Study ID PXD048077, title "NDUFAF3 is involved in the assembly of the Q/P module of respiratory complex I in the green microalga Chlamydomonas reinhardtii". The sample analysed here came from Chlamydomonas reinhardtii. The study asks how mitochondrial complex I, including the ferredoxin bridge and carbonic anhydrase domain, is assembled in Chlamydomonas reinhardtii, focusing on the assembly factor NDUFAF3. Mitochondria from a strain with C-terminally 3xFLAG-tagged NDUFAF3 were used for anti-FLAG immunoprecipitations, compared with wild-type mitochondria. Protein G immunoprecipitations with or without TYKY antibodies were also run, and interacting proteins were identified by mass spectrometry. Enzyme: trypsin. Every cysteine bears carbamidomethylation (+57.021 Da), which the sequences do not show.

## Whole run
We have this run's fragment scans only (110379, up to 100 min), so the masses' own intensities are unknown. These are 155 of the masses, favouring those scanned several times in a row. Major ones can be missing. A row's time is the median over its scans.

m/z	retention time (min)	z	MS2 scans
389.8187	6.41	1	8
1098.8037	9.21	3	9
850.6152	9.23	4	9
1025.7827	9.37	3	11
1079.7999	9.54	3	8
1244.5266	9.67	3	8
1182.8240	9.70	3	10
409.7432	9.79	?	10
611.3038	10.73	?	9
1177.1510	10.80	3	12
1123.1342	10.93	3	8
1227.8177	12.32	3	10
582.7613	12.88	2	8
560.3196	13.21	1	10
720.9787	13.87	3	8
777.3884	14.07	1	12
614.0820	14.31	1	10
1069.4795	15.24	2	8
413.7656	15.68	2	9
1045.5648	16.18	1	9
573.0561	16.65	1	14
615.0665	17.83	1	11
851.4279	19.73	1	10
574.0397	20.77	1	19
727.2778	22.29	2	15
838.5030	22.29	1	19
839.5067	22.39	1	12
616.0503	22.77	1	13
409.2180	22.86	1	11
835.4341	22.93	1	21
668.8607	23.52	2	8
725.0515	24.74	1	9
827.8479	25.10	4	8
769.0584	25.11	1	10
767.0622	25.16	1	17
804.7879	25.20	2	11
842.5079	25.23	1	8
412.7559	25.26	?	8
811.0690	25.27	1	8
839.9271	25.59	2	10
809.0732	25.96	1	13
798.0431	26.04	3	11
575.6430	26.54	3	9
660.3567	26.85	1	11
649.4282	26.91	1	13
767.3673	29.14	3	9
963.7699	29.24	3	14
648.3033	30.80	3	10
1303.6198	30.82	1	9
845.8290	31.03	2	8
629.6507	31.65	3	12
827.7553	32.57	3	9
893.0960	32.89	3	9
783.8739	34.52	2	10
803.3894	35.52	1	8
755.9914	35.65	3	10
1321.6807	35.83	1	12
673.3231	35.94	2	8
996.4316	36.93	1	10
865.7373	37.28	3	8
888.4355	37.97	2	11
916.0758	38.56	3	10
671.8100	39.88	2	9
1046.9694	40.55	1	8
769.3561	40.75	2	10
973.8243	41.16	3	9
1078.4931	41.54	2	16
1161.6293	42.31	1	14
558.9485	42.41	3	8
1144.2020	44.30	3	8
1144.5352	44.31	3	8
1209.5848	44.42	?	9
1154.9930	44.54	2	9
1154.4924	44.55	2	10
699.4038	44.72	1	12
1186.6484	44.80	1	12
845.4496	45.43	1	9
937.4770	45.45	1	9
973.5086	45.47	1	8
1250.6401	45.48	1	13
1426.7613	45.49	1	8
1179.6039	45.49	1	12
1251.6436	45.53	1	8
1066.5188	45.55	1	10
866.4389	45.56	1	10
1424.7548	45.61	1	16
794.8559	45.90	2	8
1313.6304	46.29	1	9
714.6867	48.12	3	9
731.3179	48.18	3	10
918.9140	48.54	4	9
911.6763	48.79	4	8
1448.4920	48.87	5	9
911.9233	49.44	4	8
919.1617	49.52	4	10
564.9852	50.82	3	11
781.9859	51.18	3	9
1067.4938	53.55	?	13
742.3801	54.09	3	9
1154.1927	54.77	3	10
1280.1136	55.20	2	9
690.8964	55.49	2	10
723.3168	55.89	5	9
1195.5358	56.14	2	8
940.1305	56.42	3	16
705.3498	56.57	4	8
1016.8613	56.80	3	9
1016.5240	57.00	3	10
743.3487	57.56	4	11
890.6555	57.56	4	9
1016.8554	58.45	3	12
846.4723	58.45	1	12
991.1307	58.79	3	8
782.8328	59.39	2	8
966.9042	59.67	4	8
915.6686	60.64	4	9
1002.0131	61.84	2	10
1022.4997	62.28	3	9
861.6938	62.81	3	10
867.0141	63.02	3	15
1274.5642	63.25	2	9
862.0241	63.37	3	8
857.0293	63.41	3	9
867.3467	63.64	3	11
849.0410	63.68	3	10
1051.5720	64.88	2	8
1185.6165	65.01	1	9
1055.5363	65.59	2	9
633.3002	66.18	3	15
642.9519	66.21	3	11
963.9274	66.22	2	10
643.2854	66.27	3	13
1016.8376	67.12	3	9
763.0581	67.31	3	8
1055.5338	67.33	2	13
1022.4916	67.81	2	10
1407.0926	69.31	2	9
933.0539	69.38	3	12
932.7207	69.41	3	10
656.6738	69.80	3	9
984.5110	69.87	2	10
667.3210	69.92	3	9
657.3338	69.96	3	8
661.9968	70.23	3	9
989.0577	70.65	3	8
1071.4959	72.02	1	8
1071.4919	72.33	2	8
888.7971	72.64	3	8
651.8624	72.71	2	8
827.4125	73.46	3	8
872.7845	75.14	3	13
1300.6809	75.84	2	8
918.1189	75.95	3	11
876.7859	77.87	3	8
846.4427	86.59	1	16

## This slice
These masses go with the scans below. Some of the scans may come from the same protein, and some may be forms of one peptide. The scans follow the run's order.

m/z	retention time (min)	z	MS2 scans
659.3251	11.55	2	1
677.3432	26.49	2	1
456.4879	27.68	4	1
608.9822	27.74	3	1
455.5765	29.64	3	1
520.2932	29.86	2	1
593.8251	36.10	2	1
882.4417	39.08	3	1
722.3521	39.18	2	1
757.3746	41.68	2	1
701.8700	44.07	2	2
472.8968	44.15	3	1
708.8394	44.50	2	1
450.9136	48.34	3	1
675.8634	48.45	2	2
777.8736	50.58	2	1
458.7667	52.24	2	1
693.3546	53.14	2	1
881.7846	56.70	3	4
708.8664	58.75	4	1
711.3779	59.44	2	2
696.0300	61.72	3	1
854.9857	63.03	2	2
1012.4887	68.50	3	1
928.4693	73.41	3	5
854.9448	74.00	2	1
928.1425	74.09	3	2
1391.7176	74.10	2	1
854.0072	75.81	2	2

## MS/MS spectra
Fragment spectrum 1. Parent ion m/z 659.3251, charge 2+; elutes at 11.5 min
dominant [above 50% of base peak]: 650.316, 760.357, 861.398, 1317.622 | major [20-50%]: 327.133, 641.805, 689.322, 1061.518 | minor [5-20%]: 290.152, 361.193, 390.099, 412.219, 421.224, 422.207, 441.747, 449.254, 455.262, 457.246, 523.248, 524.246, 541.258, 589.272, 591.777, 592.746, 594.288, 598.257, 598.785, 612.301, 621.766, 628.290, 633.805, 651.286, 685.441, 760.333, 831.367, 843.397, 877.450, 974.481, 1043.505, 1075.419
Possible peptides: {"QQSLTAEQAADR": "strong"}
Interpreted peaks: 327.133 = b3-NH3, 422.207 = y8-H2O 2+, 457.246 = b4, 541.258 = b5-NH3, 612.301 = b6-NH3, 650.316 = prec-H2O 2+, 689.322 = y6, 760.357 = y7, 843.397 = y8-H2O, 861.398 = y8, 974.481 = y9, 1043.505 = y10-H2O, 1061.518 = y10

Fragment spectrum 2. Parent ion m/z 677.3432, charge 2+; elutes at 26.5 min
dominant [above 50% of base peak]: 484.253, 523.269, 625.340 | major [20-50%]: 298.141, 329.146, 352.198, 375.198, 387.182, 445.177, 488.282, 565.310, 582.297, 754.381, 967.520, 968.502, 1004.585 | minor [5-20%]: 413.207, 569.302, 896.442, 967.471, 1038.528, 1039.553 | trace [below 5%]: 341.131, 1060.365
Possible peptides: {"DTVAAAAEHLEAR": "very strong"}
Interpreted peaks: 298.141 = b3-H2O, 375.198 = y3, 387.182 = b4, 413.207 = y7 2+, 484.253 = y9 2+, 488.282 = y4, 569.302 = y11 2+, 625.340 = y5, 754.381 = y6, 896.442 = y8, 1038.528 = y10

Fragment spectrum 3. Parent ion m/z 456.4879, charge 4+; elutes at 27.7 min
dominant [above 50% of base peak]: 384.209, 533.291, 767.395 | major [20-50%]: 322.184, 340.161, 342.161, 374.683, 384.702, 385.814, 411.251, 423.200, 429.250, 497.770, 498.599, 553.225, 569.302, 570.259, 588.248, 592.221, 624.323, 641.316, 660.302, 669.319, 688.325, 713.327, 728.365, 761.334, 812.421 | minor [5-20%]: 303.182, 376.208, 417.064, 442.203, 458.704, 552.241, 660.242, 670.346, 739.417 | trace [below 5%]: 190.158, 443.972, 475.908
Possible peptides: {"ENSKEVAANLPHVMQR": "strong"}
Interpreted peaks: 303.182 = y2, 384.209 = y6 2+, 442.203 = b4-NH3, 497.770 = y8 2+, 533.291 = y4, 570.259 = b5-H2O, 669.319 = b6-H2O, 670.346 = y5, 767.395 = y6

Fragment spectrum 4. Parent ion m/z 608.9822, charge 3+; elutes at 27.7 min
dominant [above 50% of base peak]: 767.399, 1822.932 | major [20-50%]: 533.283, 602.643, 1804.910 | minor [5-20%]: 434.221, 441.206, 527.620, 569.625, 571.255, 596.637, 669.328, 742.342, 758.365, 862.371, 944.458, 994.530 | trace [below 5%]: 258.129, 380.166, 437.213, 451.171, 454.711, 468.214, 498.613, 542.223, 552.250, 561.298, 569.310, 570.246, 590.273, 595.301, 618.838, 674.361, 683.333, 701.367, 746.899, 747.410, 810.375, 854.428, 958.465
Possible peptides: {"ENSKEVAANLPHVMQR picked at isotope +2": "strong"}
Interpreted peaks: 434.221 = y3, 441.206 = b4-H2O, 533.283 = y4, 570.246 = b5-H2O, 602.643 = prec-NH3 3+, 669.328 = b6-H2O, 746.899 = y13 2+, 758.365 = b7, 767.399 = y6, 994.530 = y8, 1822.932 = prec

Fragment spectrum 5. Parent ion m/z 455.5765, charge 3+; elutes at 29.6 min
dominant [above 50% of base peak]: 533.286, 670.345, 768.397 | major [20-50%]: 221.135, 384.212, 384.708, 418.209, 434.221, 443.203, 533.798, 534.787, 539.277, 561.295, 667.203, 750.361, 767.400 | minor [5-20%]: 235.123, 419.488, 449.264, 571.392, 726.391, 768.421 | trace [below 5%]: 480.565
Compared with scan 3, this peptide measures about 458.21 Da lighter. Shared peaks include scan 3's y4, y5 and y6.
Possible peptides: {"EVAANLPHVMQR": "strong"}
Interpreted peaks: 434.221 = y3, 533.286 = y4, 670.345 = y5, 750.361 = y6-NH3, 767.400 = y6

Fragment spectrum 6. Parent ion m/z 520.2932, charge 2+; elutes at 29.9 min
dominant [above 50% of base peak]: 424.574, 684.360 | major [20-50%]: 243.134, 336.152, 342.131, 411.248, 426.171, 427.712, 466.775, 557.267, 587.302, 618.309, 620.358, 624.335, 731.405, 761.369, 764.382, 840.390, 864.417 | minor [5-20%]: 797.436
Possible peptides: {"ELIPPEDVK": "strong"}
Interpreted peaks: 243.134 = b2, 342.131 = int. PED, 587.302 = y5, 684.360 = y6, 797.436 = y7

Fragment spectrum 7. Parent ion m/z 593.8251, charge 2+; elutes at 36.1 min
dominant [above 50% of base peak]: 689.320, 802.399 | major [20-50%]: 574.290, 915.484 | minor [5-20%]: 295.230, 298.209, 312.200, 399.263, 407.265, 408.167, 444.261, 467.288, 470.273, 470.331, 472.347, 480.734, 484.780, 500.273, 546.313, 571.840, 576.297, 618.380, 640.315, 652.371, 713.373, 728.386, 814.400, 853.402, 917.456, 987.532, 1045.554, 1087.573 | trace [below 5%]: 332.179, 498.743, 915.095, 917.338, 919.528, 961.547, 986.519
Possible peptides: {"VTALLDGDNIR": "very strong"}
Interpreted peaks: 298.209 = int. ALL, 574.290 = y5, 689.320 = y6, 802.399 = y7, 915.484 = y8, 986.519 = y9, 1087.573 = y10

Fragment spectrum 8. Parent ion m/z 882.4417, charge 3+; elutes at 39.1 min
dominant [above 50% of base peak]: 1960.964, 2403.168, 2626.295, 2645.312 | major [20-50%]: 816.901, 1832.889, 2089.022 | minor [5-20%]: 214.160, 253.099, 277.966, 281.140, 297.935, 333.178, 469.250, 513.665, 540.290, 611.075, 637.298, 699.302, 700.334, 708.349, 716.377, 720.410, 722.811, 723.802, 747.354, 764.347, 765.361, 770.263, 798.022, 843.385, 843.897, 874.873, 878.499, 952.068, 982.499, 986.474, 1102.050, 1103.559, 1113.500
Possible peptides: {"QISNLQ[Deamidated]QSISDAEQRGEN[Deamidated]ALKDAK": "very weak", "QISNLQQ[Deamidated]SISDAEQRGEN[Deamidated]ALKDAK": "very weak", "QISNLQ[Deamidated]QSISDAEQ[Deamidated]RGENALKDAK": "very weak", "QISNLQQ[Deamidated]SISDAEQ[Deamidated]RGENALKDAK": "very weak"}
The site of the modification is ambiguous.
Interpreted peaks for the leading candidate: 333.178 = y3, 816.901 = y15 2+, 1102.050 = y20 2+, 1832.889 = y17, 1960.964 = y18, 2645.312 = prec

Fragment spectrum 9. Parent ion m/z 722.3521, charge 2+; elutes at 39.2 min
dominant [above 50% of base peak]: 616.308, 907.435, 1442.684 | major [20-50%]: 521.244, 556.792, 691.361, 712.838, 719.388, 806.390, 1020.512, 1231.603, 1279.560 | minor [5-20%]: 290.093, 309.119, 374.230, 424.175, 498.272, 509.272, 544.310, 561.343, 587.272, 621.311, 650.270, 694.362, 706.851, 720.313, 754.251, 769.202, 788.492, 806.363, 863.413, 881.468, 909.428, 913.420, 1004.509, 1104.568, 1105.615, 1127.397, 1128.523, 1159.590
Possible peptides: {"PDPNITDAVTNMR": "very strong"}
Interpreted peaks: 424.175 = b4, 521.244 = y4, 616.308 = y11 2+, 691.361 = y6, 806.363 = b8-H2O, 806.390 = y7, 907.435 = y8, 1020.512 = y9, 1231.603 = y11

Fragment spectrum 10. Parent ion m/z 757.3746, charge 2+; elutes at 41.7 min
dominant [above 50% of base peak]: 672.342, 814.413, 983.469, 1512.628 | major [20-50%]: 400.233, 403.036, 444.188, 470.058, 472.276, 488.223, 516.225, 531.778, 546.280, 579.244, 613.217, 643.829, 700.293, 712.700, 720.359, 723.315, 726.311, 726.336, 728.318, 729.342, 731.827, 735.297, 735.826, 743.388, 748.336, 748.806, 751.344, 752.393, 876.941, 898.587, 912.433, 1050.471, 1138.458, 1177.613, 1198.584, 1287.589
Possible peptides: {"WDALDVAASNAPQR": "strong"}
Interpreted peaks: 400.233 = y3, 672.342 = y6, 743.388 = y7, 814.413 = y8

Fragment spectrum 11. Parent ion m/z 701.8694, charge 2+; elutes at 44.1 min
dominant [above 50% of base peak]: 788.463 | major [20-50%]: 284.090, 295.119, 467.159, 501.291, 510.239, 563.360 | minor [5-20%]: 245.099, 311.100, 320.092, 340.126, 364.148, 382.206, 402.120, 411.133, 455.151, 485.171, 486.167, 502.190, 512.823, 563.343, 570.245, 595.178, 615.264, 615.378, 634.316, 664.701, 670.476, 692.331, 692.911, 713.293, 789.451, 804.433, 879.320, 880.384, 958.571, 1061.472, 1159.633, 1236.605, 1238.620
Possible peptides: {"QDNSGIPQGVFIK": "strong"}
Interpreted peaks: 340.126 = b3-H2O, 382.206 = int. PQGV, 485.171 = b5-NH3, 502.190 = b5, 563.360 = y5, 615.264 = b6, 788.463 = y7, 880.384 = b9-NH3, 958.571 = y9, 1159.633 = y11, 1238.620 = b12-H2O

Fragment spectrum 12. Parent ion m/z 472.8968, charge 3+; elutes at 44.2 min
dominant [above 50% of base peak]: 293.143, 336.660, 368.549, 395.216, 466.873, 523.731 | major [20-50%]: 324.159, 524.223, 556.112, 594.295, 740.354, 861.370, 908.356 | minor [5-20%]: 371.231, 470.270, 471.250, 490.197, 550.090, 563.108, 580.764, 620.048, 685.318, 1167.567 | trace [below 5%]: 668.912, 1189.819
Possible peptides: {"SGLLWGMSDSAHR": "moderate"}
Interpreted peaks: 293.143 = y5 2+, 336.660 = y6 2+, 371.231 = b4, 523.731 = y9 2+

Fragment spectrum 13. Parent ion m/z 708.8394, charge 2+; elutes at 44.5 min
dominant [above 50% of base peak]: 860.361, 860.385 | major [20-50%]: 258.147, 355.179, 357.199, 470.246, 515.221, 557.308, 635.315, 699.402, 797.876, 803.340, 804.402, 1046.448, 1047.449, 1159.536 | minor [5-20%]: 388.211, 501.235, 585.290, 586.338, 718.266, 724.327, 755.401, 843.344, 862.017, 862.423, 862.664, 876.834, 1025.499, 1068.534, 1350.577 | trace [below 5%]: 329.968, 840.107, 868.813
Possible peptides: {"SGLLWGMSDSAHR": "strong"}
Interpreted peaks: 258.147 = b3, 470.246 = y4, 515.221 = y9-NH3 2+, 557.308 = b5, 803.340 = y7, 843.344 = y8-NH3, 860.361 = y8, 1046.448 = y9, 1047.449 = y9 iso1, 1159.536 = y10

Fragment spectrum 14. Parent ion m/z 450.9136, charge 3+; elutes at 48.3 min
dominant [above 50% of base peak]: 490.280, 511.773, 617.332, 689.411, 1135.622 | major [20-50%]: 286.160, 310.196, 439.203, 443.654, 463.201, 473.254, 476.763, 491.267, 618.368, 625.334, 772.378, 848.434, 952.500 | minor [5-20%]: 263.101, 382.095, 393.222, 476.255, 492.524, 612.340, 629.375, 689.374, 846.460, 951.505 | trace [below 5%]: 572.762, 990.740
Possible peptides: {"TNIADFAKPFAR": "very strong"}
Interpreted peaks: 263.101 = int. DF, 393.222 = y3, 473.254 = y4-NH3, 476.255 = y8 2+, 490.280 = y4, 511.773 = y9 2+, 618.368 = y5, 625.334 = y11 2+, 689.411 = y6, 951.505 = y8, 1135.622 = y10

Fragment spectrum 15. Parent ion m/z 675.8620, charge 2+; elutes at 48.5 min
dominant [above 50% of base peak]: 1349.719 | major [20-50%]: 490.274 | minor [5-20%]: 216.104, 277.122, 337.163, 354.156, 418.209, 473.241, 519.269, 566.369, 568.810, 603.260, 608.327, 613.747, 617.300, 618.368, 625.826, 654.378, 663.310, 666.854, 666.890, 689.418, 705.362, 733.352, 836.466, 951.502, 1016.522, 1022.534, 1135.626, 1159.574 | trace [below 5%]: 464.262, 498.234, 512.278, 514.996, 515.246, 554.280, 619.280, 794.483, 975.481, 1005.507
Same neutral mass as scan 14, in a different charge state and at about the same time. The peaks in common include scan 14's y4, y5, y6, y8 and y10.
Possible peptides: {"TNIADFAKPFAR": "very strong"}
Interpreted peaks: 490.274 = y4, 515.246 = b5, 618.368 = y5, 666.854 = prec-H2O 2+, 689.418 = y6, 733.352 = b7, 836.466 = y7, 951.502 = y8, 1005.507 = y9-NH3, 1022.534 = y9, 1135.626 = y10, 1159.574 = b11-NH3

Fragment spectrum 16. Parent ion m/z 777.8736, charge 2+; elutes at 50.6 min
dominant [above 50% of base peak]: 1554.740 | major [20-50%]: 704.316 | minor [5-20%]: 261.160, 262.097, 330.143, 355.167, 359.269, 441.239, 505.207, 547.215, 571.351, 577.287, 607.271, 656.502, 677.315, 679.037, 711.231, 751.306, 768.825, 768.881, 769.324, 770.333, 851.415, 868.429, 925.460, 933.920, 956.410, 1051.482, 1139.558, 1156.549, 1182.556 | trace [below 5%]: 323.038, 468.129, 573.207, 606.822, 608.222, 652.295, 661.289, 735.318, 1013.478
Possible peptides: {"TGVDLLHDPWCNK": "strong"}
Interpreted peaks: 261.160 = y2, 355.167 = b4-H2O, 607.271 = y4, 704.316 = y5, 768.881 = prec-H2O 2+, 851.415 = b8, 956.410 = y7, 1051.482 = y8-H2O, 1182.556 = y9, 1554.740 = prec

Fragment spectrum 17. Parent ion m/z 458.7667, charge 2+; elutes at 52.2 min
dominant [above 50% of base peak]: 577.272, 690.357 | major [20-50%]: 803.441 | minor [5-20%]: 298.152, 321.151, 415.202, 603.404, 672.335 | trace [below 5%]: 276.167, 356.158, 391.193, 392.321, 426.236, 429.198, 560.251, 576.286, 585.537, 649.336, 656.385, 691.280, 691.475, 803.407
Possible peptides: {"ILLWDTR": "very strong"}
Interpreted peaks: 276.167 = y2, 391.193 = y3, 560.251 = y4-NH3, 577.272 = y4, 690.357 = y5, 803.441 = y6

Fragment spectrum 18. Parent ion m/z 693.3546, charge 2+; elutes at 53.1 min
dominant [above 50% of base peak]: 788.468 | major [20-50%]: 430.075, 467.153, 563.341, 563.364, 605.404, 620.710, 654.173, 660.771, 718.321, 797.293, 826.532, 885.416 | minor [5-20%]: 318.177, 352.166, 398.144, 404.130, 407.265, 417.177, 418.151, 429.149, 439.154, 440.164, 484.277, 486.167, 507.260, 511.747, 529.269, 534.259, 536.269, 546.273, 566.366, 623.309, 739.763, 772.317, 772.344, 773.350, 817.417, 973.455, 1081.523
Possible peptides: {"[Gln->pyro-Glu]-QDNSGIPQGVFIK": "strong"}
Interpreted peaks: 407.265 = y3, 467.153 = b5-H2O, 563.364 = y5, 788.468 = y7

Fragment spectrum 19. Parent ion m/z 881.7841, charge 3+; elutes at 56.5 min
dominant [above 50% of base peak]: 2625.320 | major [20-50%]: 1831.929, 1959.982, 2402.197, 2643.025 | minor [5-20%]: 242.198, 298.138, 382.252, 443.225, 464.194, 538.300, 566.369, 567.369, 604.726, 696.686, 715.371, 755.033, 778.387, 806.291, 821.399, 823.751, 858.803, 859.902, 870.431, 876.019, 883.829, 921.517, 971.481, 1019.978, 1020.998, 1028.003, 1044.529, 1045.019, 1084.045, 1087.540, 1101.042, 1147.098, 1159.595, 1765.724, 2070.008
Possible peptides: {"QISNLQQSISDAEQRGENALKDAK": "strong"}
Interpreted peaks: 443.225 = b4, 538.300 = b5-H2O, 715.371 = y13 2+, 971.481 = y18-H2O 2+, 1044.529 = y19 2+, 1101.042 = y20 2+, 1147.098 = b21-H2O 2+, 1831.929 = y17, 1959.982 = y18, 2070.008 = b19, 2402.197 = y22

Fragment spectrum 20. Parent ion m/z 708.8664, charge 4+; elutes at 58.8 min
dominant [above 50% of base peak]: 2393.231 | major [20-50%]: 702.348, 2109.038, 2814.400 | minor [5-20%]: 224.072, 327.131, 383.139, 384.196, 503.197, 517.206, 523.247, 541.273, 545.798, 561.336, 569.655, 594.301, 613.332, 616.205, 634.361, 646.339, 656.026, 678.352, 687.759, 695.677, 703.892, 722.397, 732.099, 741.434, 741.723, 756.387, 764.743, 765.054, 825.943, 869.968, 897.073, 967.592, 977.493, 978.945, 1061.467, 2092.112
Possible peptides: {"[Gln->pyro-Glu]-QQSLTAEQAADRFHVIDAHGLITTAR": "weak"}
Interpreted peaks: 327.131 = b3, 561.336 = y5, 569.655 = y15 3+, 764.743 = y21 3+, 2092.112 = y19, 2393.231 = y22

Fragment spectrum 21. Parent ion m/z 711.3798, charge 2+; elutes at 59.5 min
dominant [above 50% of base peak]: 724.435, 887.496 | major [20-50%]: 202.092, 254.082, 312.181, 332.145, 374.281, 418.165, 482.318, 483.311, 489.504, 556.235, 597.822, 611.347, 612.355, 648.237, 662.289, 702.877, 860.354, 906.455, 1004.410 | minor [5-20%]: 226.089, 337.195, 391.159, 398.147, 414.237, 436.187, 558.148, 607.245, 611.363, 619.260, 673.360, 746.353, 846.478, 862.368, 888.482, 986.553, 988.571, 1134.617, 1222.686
Possible peptides: {"SNSFVYLEPLPR": "strong"}
Interpreted peaks: 418.165 = b4-H2O, 436.187 = b4, 482.318 = y4, 611.347 = y5, 724.435 = y6, 887.496 = y7, 986.553 = y8

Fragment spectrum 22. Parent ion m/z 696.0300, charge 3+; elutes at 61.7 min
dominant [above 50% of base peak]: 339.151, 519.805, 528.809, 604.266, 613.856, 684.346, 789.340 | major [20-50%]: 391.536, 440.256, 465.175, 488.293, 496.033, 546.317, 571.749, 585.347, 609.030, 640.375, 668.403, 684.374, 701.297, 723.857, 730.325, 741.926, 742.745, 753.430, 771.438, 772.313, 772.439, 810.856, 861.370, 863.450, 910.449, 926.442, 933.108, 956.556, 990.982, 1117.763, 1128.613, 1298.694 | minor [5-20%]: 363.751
Possible peptides: {"IRDISVSIATAVANAAGDEGR": "strong"}
Interpreted peaks: 519.805 = b10-H2O 2+, 528.809 = b10 2+, 585.347 = b5, 604.266 = y6, 613.856 = b12 2+, 640.375 = b13-H2O 2+, 741.926 = b15 2+, 753.430 = b7-H2O, 771.438 = b7, 772.313 = y8-NH3, 789.340 = y8, 863.450 = b18 2+

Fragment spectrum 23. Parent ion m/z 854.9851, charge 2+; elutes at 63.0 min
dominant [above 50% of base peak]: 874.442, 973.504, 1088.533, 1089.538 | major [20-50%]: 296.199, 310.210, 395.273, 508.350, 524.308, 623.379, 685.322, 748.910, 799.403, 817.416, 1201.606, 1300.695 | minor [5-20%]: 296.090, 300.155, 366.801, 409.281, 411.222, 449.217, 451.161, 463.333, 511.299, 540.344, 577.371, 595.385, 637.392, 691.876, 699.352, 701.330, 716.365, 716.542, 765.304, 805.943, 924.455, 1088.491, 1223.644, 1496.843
Possible peptides: {"VLPVVIDVGTNNEALR": "very strong"}
Interpreted peaks: 296.199 = int. PVV, 310.210 = b3, 409.281 = b4, 508.350 = b5, 524.308 = int. PVVID, 623.379 = int. PVVIDV, 691.876 = y13-NH3 2+, 699.352 = y6-NH3, 716.365 = y6, 748.910 = y14 2+, 799.403 = y7-H2O, 817.416 = y7, 874.442 = y8, 973.504 = y9, 1088.533 = y10, 1089.538 = y10 iso1, 1201.606 = y11, 1300.695 = y12

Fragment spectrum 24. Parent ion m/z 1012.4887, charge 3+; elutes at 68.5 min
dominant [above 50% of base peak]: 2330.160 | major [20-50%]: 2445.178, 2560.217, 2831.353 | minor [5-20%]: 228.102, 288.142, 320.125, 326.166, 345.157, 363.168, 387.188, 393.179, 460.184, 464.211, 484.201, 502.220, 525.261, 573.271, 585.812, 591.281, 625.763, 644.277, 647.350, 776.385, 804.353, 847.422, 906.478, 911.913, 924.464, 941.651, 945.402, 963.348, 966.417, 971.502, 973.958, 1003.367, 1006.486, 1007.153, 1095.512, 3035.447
Possible peptides: {"GFTGIDDPYEEPLNAEVVLEAETADGKR": "strong"}
Interpreted peaks: 345.157 = b4-H2O, 363.168 = b4, 387.188 = int. TGID, 573.271 = b6-H2O, 585.812 = y11-H2O 2+, 591.281 = b6, 647.350 = y6, 776.385 = y7, 847.422 = y8, 906.478 = y17 2+, 966.417 = b9, 1006.486 = prec-H2O 3+, 2330.160 = y21, 2445.178 = y22, 2560.217 = y23, 2831.353 = y26, 3035.447 = prec

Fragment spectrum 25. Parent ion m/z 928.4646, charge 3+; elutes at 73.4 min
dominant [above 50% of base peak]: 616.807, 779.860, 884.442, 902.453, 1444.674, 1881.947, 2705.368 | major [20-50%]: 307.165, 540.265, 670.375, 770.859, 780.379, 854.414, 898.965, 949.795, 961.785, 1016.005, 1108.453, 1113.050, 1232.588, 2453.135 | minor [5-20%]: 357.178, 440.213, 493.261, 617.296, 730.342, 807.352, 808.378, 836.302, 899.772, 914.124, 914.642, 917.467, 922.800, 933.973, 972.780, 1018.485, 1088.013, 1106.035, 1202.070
Possible peptides: {"VTLENPTFPIINPDPNITDAVTN[Deamidated]MR": "weak"}
Interpreted peaks: 357.178 = int. LEN, 440.213 = int. INPD, 540.265 = b5-NH3, 616.807 = y11 2+, 770.859 = y14-H2O 2+, 779.860 = y14 2+, 807.352 = y7, 884.442 = b8-H2O, 902.453 = b8, 922.800 = prec-NH3 3+, 1232.588 = y11, 1444.674 = y13, 1881.947 = y17, 2453.135 = y22-NH3

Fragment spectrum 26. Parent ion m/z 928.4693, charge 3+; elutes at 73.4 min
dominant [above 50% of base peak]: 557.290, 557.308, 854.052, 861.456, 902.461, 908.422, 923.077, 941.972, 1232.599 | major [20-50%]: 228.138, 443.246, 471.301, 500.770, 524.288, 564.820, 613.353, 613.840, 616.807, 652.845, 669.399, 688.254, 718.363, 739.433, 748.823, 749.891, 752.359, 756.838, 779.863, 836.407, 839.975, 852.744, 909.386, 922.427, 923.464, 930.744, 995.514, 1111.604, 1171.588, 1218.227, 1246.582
Possible peptides: {"VTLENPTFPIINPDPNITDAVTN[Deamidated]MR": "moderate"}
Interpreted peaks: 443.246 = b4, 471.301 = int. FPII, 557.290 = b5, 616.807 = y11 2+, 669.399 = int. PTFPII, 779.863 = y14 2+, 836.407 = y15 2+, 902.461 = b8, 908.422 = y8, 1232.599 = y11

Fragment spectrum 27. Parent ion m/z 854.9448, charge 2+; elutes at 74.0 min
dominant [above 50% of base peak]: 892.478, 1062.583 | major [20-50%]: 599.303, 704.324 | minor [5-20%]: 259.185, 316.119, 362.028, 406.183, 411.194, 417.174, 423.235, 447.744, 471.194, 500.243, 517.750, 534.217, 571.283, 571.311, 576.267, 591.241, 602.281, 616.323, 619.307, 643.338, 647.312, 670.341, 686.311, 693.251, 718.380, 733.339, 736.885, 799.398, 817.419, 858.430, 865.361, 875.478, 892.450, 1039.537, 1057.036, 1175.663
Possible peptides: {"AFADEIGIPFLETSAK": "strong"}
Interpreted peaks: 534.217 = b5, 619.307 = a6, 647.312 = b6, 686.311 = b7-H2O, 704.324 = b7, 736.885 = y14-H2O 2+, 799.398 = b8-H2O, 817.419 = b8, 892.478 = y8, 1062.583 = y10, 1175.663 = y11

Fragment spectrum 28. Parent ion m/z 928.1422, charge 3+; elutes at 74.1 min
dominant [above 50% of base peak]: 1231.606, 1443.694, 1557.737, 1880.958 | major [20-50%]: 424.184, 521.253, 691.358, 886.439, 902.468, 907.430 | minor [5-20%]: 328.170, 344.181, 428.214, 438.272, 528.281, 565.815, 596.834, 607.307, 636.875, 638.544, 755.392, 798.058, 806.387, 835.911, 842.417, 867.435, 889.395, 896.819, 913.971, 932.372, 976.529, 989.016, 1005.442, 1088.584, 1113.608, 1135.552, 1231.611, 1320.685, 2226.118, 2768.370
Compared with scan 9, this peptide measures about 1338.72 Da heavier. Shared peaks include that scan's y4, y6, y7, y8 and y11.
Possible peptides: {"VTLENPTFPIINPDPNITDAVTNMR": "strong"}
Interpreted peaks: 344.181 = int. TLE, 424.184 = int. NPDP, 438.272 = int. PIIN, 521.253 = y4, 607.307 = y11-H2O 2+, 691.358 = y6, 755.392 = b7, 806.387 = y7, 835.911 = y15 2+, 902.468 = b8, 907.430 = y8, 1231.611 = y11, 1443.694 = y13, 1557.737 = y14, 1880.958 = y17, 2226.118 = y20

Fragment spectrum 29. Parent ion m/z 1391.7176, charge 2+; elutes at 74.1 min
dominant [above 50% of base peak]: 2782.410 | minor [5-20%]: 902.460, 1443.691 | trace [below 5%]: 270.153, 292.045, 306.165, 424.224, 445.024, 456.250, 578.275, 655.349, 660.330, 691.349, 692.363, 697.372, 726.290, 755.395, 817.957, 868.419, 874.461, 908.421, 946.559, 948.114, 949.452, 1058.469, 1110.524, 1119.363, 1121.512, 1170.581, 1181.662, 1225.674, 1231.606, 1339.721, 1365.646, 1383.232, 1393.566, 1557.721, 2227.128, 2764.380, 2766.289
The same neutral mass as scan 28, in a different charge state and at about the same time. Recurring here: that scan's b7, b8, y6, y11, y13 and y14.
Possible peptides: {"VTLENPTFPIINPDPNITDAVTNMR": "strong"}
Interpreted peaks: 306.165 = y2, 691.349 = y6, 755.395 = b7, 874.461 = a8, 902.460 = b8, 1170.581 = y21 2+, 1225.674 = b11, 1231.606 = y11, 1339.721 = b12, 1443.691 = y13, 1557.721 = y14, 2782.410 = prec

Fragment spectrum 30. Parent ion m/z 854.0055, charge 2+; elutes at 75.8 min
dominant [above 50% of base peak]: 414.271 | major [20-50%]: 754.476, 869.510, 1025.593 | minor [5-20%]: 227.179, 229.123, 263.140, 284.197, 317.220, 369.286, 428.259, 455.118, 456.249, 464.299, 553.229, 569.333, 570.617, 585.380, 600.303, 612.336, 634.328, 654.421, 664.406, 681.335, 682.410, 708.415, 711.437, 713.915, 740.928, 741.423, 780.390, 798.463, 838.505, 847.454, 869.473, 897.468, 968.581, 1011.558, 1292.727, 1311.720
Possible peptides: {"ILGLGDLGVN[Deamidated]GLGIPIGK": "very strong"}
Interpreted peaks: 227.179 = b2, 284.197 = b3, 317.220 = y3, 414.271 = y4, 569.333 = b6, 654.421 = a7, 664.406 = b7-H2O, 682.410 = b7, 740.928 = y16 2+, 741.423 = y16 2+ iso1, 754.476 = y8, 838.505 = b9, 869.510 = y9, 968.581 = y10, 1025.593 = y11, 1292.727 = y14-H2O

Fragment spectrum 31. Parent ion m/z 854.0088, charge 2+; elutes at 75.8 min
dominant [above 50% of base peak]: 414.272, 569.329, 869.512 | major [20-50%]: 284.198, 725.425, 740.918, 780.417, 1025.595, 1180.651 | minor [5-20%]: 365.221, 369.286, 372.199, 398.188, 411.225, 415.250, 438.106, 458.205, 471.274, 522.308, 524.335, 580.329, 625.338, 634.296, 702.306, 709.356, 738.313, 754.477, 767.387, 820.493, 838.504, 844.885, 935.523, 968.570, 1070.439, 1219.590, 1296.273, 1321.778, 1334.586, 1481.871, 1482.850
Same precursor as scan 30 and at about the same time. Recurring here: that scan's b6, b9, y4, y8, y9, y10, y11 and y16 2+.
Possible peptides: {"ILGLGDLGVN[Deamidated]GLGIPIGK": "very strong"}
Interpreted peaks: 284.198 = b3, 414.272 = y4, 569.329 = b6, 740.918 = y16 2+, 754.477 = y8, 820.493 = b9-H2O, 838.504 = b9, 869.512 = y9, 935.523 = b10-H2O, 968.570 = y10, 1025.595 = y11, 1180.651 = b13

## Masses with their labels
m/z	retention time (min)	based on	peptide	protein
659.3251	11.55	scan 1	QQSLTAEQAADR	Malic enzyme (A0A2K3DN65)
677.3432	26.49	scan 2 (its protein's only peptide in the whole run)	DTVAAAAEHLEAR	RSP8 (rests on one peptide)
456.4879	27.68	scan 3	ENSKEVAANLPHVMQR	NADH:ubiquinone oxidoreductase 20,9 kD-like subunit (Q6UP28)
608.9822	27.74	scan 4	ENSKEVAANLPHVMQR picked at isotope +2	NADH:ubiquinone oxidoreductase 20,9 kD-like subunit (Q6UP28)
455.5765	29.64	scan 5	EVAANLPHVMQR	NADH:ubiquinone oxidoreductase 20,9 kD-like subunit (Q6UP28)
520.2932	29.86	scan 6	ELIPPEDVK	Malic enzyme (A0A2K3DN65)
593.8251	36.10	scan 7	VTALLDGDNIR	Adenylyl-sulfate kinase (A0A2K3CVA0)
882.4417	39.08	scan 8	QISNLQ[Deamidated]QSISDAEQRGEN[Deamidated]ALKDAK (only a guess)	-
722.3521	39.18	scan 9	PDPNITDAVTNMR	NADH:ubiquinone oxidoreductase 20,9 kD-like subunit (Q6UP28)
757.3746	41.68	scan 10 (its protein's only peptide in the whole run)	WDALDVAASNAPQR	Uncharacterized protein (A0A2K3DM91) (rests on one peptide)
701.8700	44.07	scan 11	QDNSGIPQGVFIK	RIB72 protein (Q8LKK4)
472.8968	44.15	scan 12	SGLLWGMSDSAHR (uncertain)	NADH:ubiquinone oxidoreductase 20,9 kD-like subunit (Q6UP28), if the peptide is right
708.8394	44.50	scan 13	SGLLWGMSDSAHR	NADH:ubiquinone oxidoreductase 20,9 kD-like subunit (Q6UP28)
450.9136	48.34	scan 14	TNIADFAKPFAR	Malic enzyme (A0A2K3DN65)
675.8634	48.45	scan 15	TNIADFAKPFAR	Malic enzyme (A0A2K3DN65)
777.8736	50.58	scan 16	TGVDLLHDPWCNK	Malic enzyme (A0A2K3DN65)
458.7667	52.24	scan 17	ILLWDTR	-
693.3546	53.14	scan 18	[Gln->pyro-Glu]-QDNSGIPQGVFIK	RIB72 protein (Q8LKK4)
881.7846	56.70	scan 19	QISNLQQSISDAEQRGENALKDAK	-
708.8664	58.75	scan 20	[Gln->pyro-Glu]-QQSLTAEQAADRFHVIDAHGLITTAR (uncertain)	Malic enzyme (A0A2K3DN65), if the peptide is right
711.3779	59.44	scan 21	SNSFVYLEPLPR	A2M of Bos taurus, a contaminant
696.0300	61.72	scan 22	IRDISVSIATAVANAAGDEGR	Malic enzyme (A0A2K3DN65)
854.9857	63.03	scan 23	VLPVVIDVGTNNEALR	Malic enzyme (A0A2K3DN65)
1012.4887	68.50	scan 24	GFTGIDDPYEEPLNAEVVLEAETADGKR	Adenylyl-sulfate kinase (A0A2K3CVA0)
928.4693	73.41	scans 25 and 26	VTLENPTFPIINPDPNITDAVTN[Deamidated]MR (uncertain)	NADH:ubiquinone oxidoreductase 20,9 kD-like subunit (Q6UP28), if the peptide is right
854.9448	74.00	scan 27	AFADEIGIPFLETSAK	YPTC1
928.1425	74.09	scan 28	VTLENPTFPIINPDPNITDAVTNMR	NADH:ubiquinone oxidoreductase 20,9 kD-like subunit (Q6UP28)
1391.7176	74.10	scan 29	VTLENPTFPIINPDPNITDAVTNMR	NADH:ubiquinone oxidoreductase 20,9 kD-like subunit (Q6UP28)
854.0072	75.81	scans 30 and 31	ILGLGDLGVN[Deamidated]GLGIPIGK	Malic enzyme (A0A2K3DN65)

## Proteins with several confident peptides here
- Scans 1, 6, 14, 15, 16, 22, 23, 30 and 31: 7 peptides of Malic enzyme (CHLRE_06g268750v5, A0A2K3DN65). These scans cover residues 62-74, 115-123, 219-236, 251-266, 385-396, 411-422 and 576-596 of its 637 residues. Scan 20 may belong here too.
- Scans 3, 4, 5, 9, 13, 28 and 29: 5 peptides of NADH:ubiquinone oxidoreductase 20,9 kD-like subunit (CHLRE_06g267200v5, Q6UP28). These scans cover residues 19-43, 85-97 and 103-118 of its 121 residues. Scans 12, 25 and 26 may belong here too.
- Scans 7 and 24: 2 peptides of Adenylyl-sulfate kinase (CHLRE_16g677500v5, A0A2K3CVA0). These scans cover residues 63-73 and 163-190 of its 218 residues.